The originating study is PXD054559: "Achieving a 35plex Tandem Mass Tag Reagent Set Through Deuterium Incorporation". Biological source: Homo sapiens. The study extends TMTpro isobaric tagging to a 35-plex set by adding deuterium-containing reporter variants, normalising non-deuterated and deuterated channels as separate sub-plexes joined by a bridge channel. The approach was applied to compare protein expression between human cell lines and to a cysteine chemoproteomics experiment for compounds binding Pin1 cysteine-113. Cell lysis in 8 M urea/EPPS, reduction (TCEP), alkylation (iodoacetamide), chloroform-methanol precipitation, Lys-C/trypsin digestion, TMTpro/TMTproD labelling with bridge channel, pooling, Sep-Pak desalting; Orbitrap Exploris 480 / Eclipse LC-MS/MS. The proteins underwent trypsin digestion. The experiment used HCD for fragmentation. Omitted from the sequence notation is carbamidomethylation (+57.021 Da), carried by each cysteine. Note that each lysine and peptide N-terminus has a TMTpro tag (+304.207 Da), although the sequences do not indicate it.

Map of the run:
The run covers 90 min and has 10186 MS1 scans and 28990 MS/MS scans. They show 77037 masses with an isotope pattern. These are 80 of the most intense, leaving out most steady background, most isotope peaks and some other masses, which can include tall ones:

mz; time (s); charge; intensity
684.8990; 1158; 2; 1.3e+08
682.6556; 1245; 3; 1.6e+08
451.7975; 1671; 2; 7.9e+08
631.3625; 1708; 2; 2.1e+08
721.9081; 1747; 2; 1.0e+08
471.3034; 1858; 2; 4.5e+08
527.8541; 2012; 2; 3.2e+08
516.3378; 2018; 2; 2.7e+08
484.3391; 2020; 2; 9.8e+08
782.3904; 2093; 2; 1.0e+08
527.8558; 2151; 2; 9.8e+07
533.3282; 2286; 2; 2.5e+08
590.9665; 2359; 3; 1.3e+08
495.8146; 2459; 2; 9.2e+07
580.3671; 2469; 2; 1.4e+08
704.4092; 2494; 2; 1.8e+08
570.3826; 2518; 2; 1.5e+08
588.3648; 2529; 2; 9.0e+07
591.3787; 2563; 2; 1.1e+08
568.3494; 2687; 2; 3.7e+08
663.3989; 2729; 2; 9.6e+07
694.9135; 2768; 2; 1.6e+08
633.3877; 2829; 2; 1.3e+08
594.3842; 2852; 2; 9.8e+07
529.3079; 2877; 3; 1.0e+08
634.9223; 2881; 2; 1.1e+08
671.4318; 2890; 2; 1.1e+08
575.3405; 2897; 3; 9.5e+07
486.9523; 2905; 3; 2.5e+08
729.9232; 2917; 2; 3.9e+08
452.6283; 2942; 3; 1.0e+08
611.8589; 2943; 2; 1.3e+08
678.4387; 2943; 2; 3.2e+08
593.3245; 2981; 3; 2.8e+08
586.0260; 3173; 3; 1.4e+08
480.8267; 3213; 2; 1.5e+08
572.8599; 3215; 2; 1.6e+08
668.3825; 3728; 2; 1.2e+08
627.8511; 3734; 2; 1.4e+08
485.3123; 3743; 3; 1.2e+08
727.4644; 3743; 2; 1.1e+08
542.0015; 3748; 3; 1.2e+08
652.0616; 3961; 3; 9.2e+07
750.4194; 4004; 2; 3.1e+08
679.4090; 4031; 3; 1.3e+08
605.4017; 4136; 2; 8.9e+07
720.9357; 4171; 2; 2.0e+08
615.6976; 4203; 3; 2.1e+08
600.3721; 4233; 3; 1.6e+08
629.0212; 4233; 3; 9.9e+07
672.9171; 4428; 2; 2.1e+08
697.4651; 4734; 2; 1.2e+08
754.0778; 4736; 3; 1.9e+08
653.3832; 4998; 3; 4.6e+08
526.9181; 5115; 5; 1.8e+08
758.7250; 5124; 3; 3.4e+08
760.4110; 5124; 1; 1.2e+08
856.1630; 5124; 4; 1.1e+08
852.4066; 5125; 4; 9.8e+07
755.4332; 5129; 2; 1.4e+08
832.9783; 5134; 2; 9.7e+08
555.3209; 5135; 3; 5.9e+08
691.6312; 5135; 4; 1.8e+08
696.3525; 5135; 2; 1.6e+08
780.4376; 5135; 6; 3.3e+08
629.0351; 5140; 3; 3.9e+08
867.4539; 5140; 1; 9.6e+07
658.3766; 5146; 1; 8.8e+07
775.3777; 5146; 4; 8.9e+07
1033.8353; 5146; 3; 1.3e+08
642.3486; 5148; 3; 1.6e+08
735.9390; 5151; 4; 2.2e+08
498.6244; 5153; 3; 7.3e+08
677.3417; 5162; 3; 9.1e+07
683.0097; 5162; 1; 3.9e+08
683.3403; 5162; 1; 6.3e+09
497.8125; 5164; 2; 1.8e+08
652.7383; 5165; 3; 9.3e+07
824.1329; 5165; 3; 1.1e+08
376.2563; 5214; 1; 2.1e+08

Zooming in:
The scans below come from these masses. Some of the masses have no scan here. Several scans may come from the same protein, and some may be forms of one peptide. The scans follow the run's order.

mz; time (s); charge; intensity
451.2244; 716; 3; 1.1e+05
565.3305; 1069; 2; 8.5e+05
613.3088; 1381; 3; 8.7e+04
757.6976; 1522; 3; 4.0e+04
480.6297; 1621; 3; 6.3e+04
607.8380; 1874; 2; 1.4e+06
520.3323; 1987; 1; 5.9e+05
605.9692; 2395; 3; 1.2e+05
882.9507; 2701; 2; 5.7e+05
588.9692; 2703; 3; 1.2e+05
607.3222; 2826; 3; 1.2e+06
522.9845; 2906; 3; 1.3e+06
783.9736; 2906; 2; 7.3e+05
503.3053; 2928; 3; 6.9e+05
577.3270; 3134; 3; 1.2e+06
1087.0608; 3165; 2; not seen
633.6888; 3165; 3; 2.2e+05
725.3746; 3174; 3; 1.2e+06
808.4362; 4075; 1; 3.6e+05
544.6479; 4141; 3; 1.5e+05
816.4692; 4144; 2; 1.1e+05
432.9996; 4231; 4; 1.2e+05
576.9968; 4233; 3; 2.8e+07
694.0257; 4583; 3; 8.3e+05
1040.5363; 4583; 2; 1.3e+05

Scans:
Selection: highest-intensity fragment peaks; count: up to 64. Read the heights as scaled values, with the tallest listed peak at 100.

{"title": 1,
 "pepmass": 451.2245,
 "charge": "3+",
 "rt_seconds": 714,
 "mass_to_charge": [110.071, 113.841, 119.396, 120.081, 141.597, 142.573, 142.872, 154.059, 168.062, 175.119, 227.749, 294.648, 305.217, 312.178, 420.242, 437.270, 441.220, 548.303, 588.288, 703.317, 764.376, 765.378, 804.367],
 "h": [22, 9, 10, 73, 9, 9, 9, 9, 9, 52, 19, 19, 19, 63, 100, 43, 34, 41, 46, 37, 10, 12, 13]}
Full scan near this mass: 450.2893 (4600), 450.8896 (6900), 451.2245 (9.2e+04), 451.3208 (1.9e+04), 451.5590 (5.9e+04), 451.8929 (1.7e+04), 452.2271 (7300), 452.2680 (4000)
Labelled peaks:
m/z 175.119: y1 +R
m/z 312.178: y2 +H
m/z 441.220: y3 +E
m/z 588.288: y4 +F
m/z 294.648: y4 2+
m/z 703.317: y5 +D
m/z 804.367: y6 +T
m/z 420.242: b1 +D
m/z 548.303: b2 +Q
m/z 764.376: b4 +TD
m/z 110.071: H immonium
m/z 120.081: F immonium
m/z 305.217: intact tag
Candidate: DQTDFEHR
Estimated probability: 0.99

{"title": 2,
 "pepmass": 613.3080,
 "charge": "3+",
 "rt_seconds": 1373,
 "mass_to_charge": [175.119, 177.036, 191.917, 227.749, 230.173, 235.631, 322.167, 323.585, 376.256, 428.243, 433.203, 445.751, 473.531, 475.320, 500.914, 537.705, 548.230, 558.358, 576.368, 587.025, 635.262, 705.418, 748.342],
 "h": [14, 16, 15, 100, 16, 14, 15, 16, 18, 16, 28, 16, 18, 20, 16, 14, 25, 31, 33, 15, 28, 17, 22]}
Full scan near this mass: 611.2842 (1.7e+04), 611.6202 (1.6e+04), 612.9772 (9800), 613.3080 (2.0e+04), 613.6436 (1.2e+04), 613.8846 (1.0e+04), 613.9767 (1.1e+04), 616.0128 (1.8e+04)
Labelled peaks:
m/z 175.119: y1 +R
m/z 433.203: y3 +EE
m/z 548.230: y4 +N(deam)
m/z 635.262: y5 +S
m/z 748.342: y6 +L
m/z 376.256: b1 +A
m/z 475.320: b2 +V
m/z 576.368: b3 +T
m/z 705.418: b4 +E
m/z 558.358: b3-H2O
Candidate: AVTEQGAELSN(deam)EER
Estimated probability: 0.98

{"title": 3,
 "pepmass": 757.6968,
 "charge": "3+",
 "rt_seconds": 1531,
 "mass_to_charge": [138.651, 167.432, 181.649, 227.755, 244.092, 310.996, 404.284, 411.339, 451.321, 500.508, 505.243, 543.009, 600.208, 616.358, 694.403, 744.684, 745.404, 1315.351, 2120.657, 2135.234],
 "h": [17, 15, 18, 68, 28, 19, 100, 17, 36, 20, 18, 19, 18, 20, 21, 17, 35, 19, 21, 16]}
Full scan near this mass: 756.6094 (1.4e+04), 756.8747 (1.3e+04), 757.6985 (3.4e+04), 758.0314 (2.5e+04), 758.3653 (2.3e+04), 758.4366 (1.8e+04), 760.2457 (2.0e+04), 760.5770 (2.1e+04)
Labelled peaks:
m/z 451.321: y1 +K
m/z 694.403: y3 +NE
m/z 404.284: b1 +V
m/z 616.358: b3 +PD
m/z 745.404: b4 +E
Candidate: VPDEEENEESDNEK
Estimated probability: 0.90

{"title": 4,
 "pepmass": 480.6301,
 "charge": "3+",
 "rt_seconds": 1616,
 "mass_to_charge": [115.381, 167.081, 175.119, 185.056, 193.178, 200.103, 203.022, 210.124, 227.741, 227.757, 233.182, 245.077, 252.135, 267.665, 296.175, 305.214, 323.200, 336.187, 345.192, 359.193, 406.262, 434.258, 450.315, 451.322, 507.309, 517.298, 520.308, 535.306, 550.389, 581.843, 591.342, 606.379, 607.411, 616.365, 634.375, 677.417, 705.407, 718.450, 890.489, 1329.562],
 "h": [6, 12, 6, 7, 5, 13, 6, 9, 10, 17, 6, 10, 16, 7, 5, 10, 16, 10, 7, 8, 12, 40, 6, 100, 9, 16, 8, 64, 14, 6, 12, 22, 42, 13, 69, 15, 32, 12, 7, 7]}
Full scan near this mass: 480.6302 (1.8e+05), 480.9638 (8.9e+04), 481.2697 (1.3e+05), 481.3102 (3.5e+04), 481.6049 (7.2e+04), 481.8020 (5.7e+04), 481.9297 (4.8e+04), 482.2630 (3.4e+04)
Labelled peaks:
m/z 451.322: y1 +K
m/z 550.389: y2 +V
m/z 607.411: y3 +G
m/z 434.258: b1 +E
m/z 535.306: b2 +T
m/z 634.375: b3 +V
m/z 705.407: b4 +A
m/z 890.489: b6 +QG
m/z 718.450: y4-NH3
m/z 517.298: b2-H2O
m/z 616.365: b3-H2O
m/z 406.262: a1
m/z 507.309: a2
m/z 606.379: a3
m/z 677.417: a4
m/z 200.103: AQ internal
m/z 305.214: intact tag
Candidate: ETVAQGVK
Estimated probability: 0.99

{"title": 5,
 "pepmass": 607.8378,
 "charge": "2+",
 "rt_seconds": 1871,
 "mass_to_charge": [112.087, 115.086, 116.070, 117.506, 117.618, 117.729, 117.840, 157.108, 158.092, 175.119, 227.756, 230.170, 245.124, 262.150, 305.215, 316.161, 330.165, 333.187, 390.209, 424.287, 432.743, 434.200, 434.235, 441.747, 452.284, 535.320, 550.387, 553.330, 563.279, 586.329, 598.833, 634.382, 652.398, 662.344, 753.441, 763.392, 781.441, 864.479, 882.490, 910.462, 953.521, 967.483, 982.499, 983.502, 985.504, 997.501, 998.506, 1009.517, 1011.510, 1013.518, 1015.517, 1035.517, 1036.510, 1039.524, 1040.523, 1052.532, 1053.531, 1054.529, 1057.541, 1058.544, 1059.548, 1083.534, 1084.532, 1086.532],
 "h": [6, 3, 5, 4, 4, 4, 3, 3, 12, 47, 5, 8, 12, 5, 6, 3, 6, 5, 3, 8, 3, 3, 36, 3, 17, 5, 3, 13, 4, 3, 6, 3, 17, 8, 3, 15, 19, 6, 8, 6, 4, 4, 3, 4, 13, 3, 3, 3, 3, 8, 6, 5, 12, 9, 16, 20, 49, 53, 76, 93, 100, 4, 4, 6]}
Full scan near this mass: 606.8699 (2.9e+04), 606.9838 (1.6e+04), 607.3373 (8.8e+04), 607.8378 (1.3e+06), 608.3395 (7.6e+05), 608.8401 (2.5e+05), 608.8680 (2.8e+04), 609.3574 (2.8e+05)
Labelled peaks:
m/z 175.119: y1 +R
m/z 262.150: y2 +S
m/z 333.187: y3 +A
m/z 434.235: y4 +T
m/z 563.279: y5 +E
m/z 662.344: y6 +V
m/z 763.392: y7 +T
m/z 452.284: b1 +F
m/z 553.330: b2 +T
m/z 652.398: b3 +V
m/z 781.441: b4 +E
m/z 882.490: b5 +T
m/z 953.521: b6 +A
m/z 157.108: y1-H2O
m/z 158.092: y1-NH3
m/z 245.124: y2-NH3
m/z 316.161: y3-NH3
m/z 535.320: b2-H2O
m/z 634.382: b3-H2O
m/z 864.479: b5-H2O
m/z 424.287: a1
m/z 753.441: a4
m/z 598.833: precursor-H2O 2+
m/z 330.165: TVE internal
m/z 112.087: R-NH3 immonium
m/z 305.215: intact tag
Candidate: FTVETASR
Estimated probability: 0.99

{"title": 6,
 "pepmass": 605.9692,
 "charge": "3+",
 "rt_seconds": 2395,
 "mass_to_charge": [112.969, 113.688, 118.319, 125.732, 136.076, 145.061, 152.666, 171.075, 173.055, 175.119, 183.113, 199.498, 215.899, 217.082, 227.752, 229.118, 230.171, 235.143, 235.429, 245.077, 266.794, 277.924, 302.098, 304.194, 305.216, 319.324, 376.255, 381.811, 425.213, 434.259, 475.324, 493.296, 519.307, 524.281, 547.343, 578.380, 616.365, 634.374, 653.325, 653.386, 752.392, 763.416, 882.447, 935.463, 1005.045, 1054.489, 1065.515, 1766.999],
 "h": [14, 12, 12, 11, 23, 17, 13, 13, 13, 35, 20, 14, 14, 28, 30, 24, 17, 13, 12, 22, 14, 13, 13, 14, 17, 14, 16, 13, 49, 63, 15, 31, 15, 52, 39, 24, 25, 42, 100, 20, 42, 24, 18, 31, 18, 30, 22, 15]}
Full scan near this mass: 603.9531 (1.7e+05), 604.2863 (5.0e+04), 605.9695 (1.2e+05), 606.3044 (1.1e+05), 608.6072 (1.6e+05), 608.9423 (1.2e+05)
Labelled peaks:
m/z 175.119: y1 +R
m/z 425.213: y3 +YS
m/z 524.281: y4 +V
m/z 653.325: y5 +E
m/z 752.392: y6 +V
m/z 434.259: b1 +E
m/z 547.343: b2 +I
m/z 634.374: b3 +S
m/z 763.416: b4 +E
m/z 935.463: b6 +GD
m/z 616.365: b3-H2O
m/z 145.061: GD-CO internal
m/z 173.055: GD internal
m/z 217.082: SE internal
m/z 229.118: EV internal
m/z 245.077: DE internal
m/z 302.098: EGD internal
m/z 136.076: Y immonium
m/z 305.216: intact tag
Candidate: EISEGDEVEVYSR
Estimated probability: 0.99

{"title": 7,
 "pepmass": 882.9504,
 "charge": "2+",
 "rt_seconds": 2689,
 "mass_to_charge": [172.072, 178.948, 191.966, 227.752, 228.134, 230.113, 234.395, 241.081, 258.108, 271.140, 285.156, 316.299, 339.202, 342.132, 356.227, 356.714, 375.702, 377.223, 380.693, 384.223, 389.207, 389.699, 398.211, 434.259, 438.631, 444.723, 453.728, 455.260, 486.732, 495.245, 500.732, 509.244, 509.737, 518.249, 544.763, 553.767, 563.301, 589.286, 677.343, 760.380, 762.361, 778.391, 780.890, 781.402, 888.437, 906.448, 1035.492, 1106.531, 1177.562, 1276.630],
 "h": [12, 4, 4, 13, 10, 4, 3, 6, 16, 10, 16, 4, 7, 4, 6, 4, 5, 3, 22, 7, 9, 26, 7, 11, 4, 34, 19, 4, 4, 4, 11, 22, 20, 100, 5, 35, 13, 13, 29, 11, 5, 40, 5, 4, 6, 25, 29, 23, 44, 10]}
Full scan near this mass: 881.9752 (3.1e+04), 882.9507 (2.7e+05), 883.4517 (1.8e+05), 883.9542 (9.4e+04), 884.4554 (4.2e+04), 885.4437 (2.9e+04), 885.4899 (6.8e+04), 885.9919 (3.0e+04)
Labelled peaks:
m/z 434.259: b1 +E
m/z 563.301: b2 +E
m/z 677.343: b3 +N
m/z 778.391: b4 +T
m/z 906.448: b5 +Q
m/z 1035.492: b6 +E
m/z 1106.531: b7 +A
m/z 1177.562: b8 +A
m/z 1276.630: b9 +V
m/z 760.380: b4-H2O
m/z 888.437: b5-H2O
m/z 271.140: NGV internal
m/z 285.156: LNG internal
m/z 384.223: VLNG internal
Candidate: EENTQEAAVLNGVS
Estimated probability: 0.99

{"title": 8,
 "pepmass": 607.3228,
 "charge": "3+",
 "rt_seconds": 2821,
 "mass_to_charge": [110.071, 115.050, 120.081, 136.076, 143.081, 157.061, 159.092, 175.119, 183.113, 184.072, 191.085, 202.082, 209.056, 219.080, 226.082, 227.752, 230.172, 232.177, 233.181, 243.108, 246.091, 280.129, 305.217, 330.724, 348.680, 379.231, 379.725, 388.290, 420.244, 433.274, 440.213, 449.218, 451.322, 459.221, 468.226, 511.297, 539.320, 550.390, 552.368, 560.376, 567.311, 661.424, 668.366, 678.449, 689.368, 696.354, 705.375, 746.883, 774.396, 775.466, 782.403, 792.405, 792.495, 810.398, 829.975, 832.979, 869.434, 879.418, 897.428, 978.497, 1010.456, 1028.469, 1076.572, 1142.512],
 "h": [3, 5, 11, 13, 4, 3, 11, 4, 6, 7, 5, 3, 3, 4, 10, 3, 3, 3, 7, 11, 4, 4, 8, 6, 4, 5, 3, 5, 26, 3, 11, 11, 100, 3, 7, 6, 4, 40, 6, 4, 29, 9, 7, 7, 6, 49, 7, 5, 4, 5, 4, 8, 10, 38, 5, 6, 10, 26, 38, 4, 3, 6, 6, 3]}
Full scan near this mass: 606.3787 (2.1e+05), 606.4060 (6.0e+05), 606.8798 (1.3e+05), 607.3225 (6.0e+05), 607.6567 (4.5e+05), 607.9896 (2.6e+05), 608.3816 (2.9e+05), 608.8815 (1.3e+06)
Labelled peaks:
m/z 451.322: y1 +K
m/z 550.390: y2 +V
m/z 678.449: y3 +Q
m/z 792.495: y4 +N
m/z 420.244: b1 +D
m/z 567.311: b2 +F
m/z 696.354: b3 +E
m/z 810.398: b4 +N
m/z 897.428: b5 +S
m/z 1028.469: b6 +M
m/z 1142.512: b7 +N
m/z 661.424: y3-NH3
m/z 775.466: y4-NH3
m/z 879.418: b5-H2O
m/z 1010.456: b6-H2O
m/z 539.320: a2
m/z 668.366: a3
m/z 782.403: a4
m/z 869.434: a5
m/z 184.072: NS-H2O internal
m/z 191.085: SM-CO internal
m/z 202.082: NS internal
m/z 219.080: SM internal
m/z 243.108: NQ internal
m/z 246.091: MN internal
m/z 120.081: F immonium
m/z 305.217: intact tag
Candidate: DFENSMNQVK
Estimated probability: 0.99

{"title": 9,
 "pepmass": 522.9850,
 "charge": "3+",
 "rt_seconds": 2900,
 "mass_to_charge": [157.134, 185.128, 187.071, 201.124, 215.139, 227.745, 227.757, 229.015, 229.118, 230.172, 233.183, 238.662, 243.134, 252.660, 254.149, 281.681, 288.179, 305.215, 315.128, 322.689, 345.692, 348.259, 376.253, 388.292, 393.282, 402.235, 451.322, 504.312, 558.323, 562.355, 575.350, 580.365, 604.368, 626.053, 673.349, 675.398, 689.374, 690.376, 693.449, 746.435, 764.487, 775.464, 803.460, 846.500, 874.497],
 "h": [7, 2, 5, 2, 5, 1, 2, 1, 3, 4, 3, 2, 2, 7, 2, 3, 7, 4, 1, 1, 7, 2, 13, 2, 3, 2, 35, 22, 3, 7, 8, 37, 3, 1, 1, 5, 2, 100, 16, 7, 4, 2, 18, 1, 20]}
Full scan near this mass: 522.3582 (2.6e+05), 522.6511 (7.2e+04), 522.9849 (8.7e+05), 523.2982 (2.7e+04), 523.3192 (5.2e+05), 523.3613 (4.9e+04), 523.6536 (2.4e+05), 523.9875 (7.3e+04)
Labelled peaks:
m/z 451.322: y1 +K
m/z 580.365: y2 +E
m/z 693.449: y3 +L
m/z 764.487: y4 +A
m/z 376.253: b1 +A
m/z 504.312: b2 +Q
m/z 575.350: b3 +A
m/z 690.376: b4 +D
m/z 803.460: b5 +L
m/z 874.497: b6 +A
m/z 562.355: y2-H2O
m/z 281.681: y2-H2O 2+
m/z 558.323: b3-NH3
m/z 673.349: b4-NH3
m/z 348.259: a1
m/z 775.464: a5
m/z 846.500: a6
m/z 157.134: LA-CO internal
m/z 185.128: LA internal
m/z 187.071: AD internal
m/z 201.124: DL-CO internal
m/z 215.139: LE-CO internal
m/z 229.118: DL internal
m/z 243.134: LE internal
m/z 305.215: intact tag
Candidate: AQADLALEK
Estimated probability: 0.99

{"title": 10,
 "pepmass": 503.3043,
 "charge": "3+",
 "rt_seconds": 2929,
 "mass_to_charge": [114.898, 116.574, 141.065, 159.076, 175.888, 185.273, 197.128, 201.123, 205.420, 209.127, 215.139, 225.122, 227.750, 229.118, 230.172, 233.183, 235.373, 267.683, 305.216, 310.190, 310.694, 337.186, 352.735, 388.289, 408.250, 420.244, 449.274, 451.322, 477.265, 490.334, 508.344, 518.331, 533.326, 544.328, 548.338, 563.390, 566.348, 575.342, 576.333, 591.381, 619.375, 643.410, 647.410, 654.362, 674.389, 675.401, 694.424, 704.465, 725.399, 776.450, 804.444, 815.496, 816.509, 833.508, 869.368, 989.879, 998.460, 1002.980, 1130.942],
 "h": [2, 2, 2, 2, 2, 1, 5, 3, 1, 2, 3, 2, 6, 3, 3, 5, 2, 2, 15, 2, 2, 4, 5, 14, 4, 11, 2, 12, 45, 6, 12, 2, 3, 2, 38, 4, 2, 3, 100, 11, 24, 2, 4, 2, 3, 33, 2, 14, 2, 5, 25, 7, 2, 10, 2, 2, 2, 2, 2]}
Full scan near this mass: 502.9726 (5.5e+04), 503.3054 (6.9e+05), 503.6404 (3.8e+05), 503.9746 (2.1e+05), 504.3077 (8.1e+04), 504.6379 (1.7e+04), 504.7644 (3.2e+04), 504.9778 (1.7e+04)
Labelled peaks:
m/z 451.322: y1 +K
m/z 508.344: y2 +G
m/z 591.381: y3 +T(-h2o)
m/z 704.465: y4 +I
m/z 352.735: y4 2+
m/z 833.508: y5 +E
m/z 420.244: b1 +D
m/z 477.265: b2 +G
m/z 576.333: b3 +V
m/z 675.401: b4 +V
m/z 804.444: b5 +E
m/z 490.334: y2-H2O
m/z 815.496: y5-H2O
m/z 408.250: y5-H2O 2+
m/z 449.274: a2
m/z 548.338: a3
m/z 647.410: a4
m/z 776.450: a5
m/z 141.065: T(-h2o)G internal
m/z 197.128: IT(-h2o) internal
m/z 201.123: VE-CO internal
m/z 229.118: VE internal
m/z 305.216: intact tag
Candidate: DGVVEIT(-h2o)GK
Estimated probability: 0.90

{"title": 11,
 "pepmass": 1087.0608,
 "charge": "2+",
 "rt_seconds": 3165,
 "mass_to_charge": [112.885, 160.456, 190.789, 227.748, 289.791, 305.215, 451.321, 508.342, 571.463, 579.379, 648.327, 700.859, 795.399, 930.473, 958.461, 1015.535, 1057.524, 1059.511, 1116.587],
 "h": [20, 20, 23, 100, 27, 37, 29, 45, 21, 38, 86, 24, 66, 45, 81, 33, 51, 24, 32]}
Labelled peaks:
m/z 451.321: y1 +K
m/z 508.342: y2 +G
m/z 579.379: y3 +A
m/z 1015.535: y7
m/z 1116.587: y8 +T
m/z 648.327: b3 +NND
m/z 795.399: b4 +F
m/z 958.461: b5 +Y
m/z 1057.524: b6 +V
m/z 305.215: intact tag
Candidate: NNDFYVTGESYAGK
Estimated probability: 0.99

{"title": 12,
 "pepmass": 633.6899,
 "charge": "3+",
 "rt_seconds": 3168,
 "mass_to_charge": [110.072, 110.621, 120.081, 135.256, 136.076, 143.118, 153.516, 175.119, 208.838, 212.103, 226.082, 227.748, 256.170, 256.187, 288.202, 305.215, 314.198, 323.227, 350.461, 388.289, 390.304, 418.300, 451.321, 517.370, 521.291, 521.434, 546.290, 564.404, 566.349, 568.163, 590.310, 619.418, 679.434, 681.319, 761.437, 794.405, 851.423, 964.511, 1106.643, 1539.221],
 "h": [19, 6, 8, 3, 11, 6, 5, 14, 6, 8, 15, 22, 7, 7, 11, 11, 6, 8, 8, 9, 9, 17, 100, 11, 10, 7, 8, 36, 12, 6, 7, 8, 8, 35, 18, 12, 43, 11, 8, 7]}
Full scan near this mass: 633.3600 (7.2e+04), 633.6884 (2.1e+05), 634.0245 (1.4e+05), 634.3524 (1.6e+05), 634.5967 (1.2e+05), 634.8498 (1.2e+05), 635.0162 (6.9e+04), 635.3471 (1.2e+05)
Labelled peaks:
m/z 451.321: y1 +K
m/z 564.404: y2 +I
m/z 521.291: b2 +SE
m/z 681.319: b3 +C
m/z 794.405: b4 +I
m/z 851.423: b5 +G
m/z 964.511: b6 +L
m/z 305.215: intact tag
Candidate: SECIGLENQIK
Estimated probability: 0.95

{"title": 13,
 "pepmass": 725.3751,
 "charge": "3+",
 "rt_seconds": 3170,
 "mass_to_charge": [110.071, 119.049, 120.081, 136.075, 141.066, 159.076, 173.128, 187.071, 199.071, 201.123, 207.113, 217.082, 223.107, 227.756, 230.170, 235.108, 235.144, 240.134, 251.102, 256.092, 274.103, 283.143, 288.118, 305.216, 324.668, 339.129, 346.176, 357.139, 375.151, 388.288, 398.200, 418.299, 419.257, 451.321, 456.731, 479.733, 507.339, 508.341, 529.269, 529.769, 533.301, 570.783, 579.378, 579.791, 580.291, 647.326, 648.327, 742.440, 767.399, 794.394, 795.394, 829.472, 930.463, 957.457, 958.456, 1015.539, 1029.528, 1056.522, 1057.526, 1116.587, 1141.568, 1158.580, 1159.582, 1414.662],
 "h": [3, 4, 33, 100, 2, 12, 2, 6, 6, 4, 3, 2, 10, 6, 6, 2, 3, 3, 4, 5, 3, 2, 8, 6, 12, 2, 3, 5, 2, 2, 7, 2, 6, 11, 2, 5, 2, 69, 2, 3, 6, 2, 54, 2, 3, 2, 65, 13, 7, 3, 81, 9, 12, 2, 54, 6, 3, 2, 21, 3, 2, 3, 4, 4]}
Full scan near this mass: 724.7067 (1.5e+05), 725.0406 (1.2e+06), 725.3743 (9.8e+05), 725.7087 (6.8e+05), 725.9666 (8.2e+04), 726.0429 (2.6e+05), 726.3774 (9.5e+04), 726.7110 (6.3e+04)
Labelled peaks:
m/z 451.321: y1 +K
m/z 508.341: y2 +G
m/z 579.378: y3 +A
m/z 742.440: y4 +Y
m/z 829.472: y5 +S
m/z 1015.539: y7 +GE
m/z 1116.587: y8 +T
m/z 419.257: b1 +N
m/z 533.301: b2 +N
m/z 648.327: b3 +D
m/z 795.394: b4 +F
m/z 958.456: b5 +Y
m/z 1057.526: b6 +V
m/z 1158.580: b7 +T
m/z 767.399: a4
m/z 930.463: a5
m/z 1029.528: a6
m/z 141.066: TG-H2O internal
m/z 159.076: TG internal
m/z 173.128: VT-CO internal
m/z 187.071: GE internal
m/z 199.071: ES-H2O internal
m/z 201.123: VT internal
m/z 207.113: YA-CO internal
m/z 217.082: ES internal
m/z 223.107: SY-CO internal
m/z 235.108: YA internal
m/z 251.102: SY internal
m/z 256.092: GES-H2O internal
m/z 274.103: GES internal
m/z 288.118: TGE internal
m/z 375.151: TGES internal
m/z 120.081: F immonium
m/z 136.075: Y immonium
m/z 305.216: intact tag
m/z 1159.582: b7 isotope
Candidate: NNDFYVTGESYAGK picked at isotope +1
Estimated probability: 0.99

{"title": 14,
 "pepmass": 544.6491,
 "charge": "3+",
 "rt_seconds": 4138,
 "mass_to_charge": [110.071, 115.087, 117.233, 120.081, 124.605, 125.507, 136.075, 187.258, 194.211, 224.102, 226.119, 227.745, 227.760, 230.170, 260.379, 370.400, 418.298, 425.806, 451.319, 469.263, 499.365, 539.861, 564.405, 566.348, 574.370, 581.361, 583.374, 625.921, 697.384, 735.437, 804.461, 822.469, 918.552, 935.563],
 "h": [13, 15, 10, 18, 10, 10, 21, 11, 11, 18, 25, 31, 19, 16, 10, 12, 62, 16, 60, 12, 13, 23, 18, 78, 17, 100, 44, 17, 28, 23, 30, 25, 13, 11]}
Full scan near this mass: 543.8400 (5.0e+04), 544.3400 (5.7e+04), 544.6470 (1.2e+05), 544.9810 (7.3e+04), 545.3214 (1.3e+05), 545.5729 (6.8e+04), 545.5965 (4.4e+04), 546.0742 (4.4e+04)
Labelled peaks:
m/z 451.319: y1 +K
m/z 566.348: y2 +D
m/z 697.384: y3 +M
m/z 418.298: b1 +I
m/z 581.361: b2 +Y
m/z 735.437: b4 +PG
m/z 822.469: b5 +S
m/z 804.461: b5-H2O
m/z 136.075: Y immonium
Candidate: IYPGSLMDK
Estimated probability: 0.99

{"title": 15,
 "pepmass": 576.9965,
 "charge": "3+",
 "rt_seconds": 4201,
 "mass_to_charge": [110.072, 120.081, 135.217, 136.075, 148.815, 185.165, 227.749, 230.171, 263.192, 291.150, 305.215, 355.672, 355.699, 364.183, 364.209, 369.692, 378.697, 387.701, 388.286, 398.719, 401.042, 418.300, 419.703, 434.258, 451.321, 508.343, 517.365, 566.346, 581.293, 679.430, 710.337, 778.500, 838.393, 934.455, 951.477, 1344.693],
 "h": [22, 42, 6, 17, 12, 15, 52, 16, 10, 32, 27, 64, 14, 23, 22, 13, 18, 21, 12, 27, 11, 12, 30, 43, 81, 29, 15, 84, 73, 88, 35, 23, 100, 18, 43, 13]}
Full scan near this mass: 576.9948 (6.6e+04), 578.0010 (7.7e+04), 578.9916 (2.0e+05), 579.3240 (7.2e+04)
Labelled peaks:
m/z 451.321: y1 +K
m/z 566.346: y2 +D
m/z 679.430: y3 +L
m/z 778.500: y4 +V
m/z 434.258: b1 +E
m/z 581.293: b2 +M(ox)
m/z 710.337: b3 +E
m/z 838.393: b4 +Q
m/z 951.477: b5 +L
m/z 934.455: b5-NH3
m/z 305.215: intact tag
Candidate: EM(ox)EQLVLDK
Estimated probability: 0.99

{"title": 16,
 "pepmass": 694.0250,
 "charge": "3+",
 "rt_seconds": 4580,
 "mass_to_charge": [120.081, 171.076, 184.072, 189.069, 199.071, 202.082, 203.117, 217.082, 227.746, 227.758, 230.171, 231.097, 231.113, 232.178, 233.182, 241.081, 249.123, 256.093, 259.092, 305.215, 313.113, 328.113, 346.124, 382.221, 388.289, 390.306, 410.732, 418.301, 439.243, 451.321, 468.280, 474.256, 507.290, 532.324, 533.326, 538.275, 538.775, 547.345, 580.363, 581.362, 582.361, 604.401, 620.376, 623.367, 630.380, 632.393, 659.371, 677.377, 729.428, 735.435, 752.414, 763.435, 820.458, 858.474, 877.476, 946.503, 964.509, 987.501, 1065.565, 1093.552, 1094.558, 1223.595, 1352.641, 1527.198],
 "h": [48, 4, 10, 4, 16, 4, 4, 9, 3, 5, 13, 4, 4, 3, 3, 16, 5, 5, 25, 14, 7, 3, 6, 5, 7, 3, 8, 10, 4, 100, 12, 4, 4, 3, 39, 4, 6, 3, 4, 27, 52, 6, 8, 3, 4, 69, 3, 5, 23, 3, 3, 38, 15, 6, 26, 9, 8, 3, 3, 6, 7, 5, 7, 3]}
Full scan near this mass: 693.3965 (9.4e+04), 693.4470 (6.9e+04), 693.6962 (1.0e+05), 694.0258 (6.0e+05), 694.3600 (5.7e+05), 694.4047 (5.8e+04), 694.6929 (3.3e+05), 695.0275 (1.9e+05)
Labelled peaks:
m/z 451.321: y1 +K
m/z 582.361: y2 +M
m/z 729.428: y3 +F
m/z 858.474: y4 +E
m/z 418.301: b1 +I
m/z 533.326: b2 +D
m/z 632.393: b3 +V
m/z 763.435: b4 +M
m/z 820.458: b5 +G
m/z 877.476: b6 +G
m/z 964.509: b7 +S
m/z 1093.552: b8 +E
m/z 946.503: b7-H2O
m/z 390.306: a1
m/z 604.401: a3
m/z 735.435: a4
m/z 1065.565: a8
m/z 184.072: GGS-H2O internal
m/z 189.069: MG internal
m/z 199.071: SE-H2O internal
m/z 202.082: GGS internal
m/z 217.082: SE internal
m/z 231.097: EE-CO internal
m/z 241.081: EE-H2O internal
m/z 259.092: EE internal
m/z 328.113: SEE-H2O internal
m/z 346.124: SEE internal
m/z 120.081: F immonium
m/z 305.215: intact tag
m/z 1094.558: b8 isotope
Candidate: IDVMGGSEEEFMK
Estimated probability: 0.99

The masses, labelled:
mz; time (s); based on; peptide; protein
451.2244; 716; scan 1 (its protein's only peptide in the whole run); DQTDFEHR; PFKM (rests on one peptide)
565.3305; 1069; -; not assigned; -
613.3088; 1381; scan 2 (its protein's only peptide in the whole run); AVTEQGAELSN(deam)EER; YWHAQ (rests on one peptide)
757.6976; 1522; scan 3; VPDEEENEESDNEK; TOP2A
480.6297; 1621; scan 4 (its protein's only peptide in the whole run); ETVAQGVK; SAAL1 (rests on one peptide)
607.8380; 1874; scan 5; FTVETASR; TOP2A
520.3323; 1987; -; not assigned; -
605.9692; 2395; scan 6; EISEGDEVEVYSR; FXR1
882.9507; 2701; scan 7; EENTQEAAVLNGVS; FXR1
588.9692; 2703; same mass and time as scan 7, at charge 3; EENTQEAAVLNGVS; FXR1
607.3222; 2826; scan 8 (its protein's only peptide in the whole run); DFENSMNQVK; ECI2 (rests on one peptide)
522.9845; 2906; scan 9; AQADLALEK; NUMA1
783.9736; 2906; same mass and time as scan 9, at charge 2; AQADLALEK; NUMA1
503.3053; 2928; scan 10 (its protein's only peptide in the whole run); DGVVEIT(-h2o)GK; HSPB1 (rests on one peptide)
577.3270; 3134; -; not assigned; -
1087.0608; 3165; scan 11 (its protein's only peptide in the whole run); NNDFYVTGESYAGK; CPVL (rests on one peptide)
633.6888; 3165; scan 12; SECIGLENQIK; HAUS6
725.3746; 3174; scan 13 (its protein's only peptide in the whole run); NNDFYVTGESYAGK picked at isotope +1; CPVL (rests on one peptide)
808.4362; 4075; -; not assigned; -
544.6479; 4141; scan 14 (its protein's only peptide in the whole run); IYPGSLMDK; CACHD1 (rests on one peptide)
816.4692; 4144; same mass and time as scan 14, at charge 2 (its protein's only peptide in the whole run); IYPGSLMDK; CACHD1 (rests on one peptide)
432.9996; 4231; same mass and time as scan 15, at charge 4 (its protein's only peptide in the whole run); EM(ox)EQLVLDK; SYAP1 (rests on one peptide)
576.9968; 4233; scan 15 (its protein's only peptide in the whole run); EM(ox)EQLVLDK; SYAP1 (rests on one peptide)
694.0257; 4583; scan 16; IDVMGGSEEEFMK; HAUS6
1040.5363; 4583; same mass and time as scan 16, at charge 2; IDVMGGSEEEFMK; HAUS6

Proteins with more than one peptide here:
- Scans 3 and 5: 2 peptides of DNA topoisomerase 2-alpha (TOP2A, P11388). These scans cover residues 177-184 and 1097-1110 of its 1531 residues.
- Scans 6 and 7: 2 peptides of RNA-binding protein FXR1 (FXR1, P51114). These scans cover residues 58-70 and 608-621 of its 621 residues.
- Scans 12 and 16: 2 peptides of HAUS augmin-like complex subunit 6 (HAUS6, Q7Z4H7). These scans cover residues 206-216 and 722-734 of its 955 residues.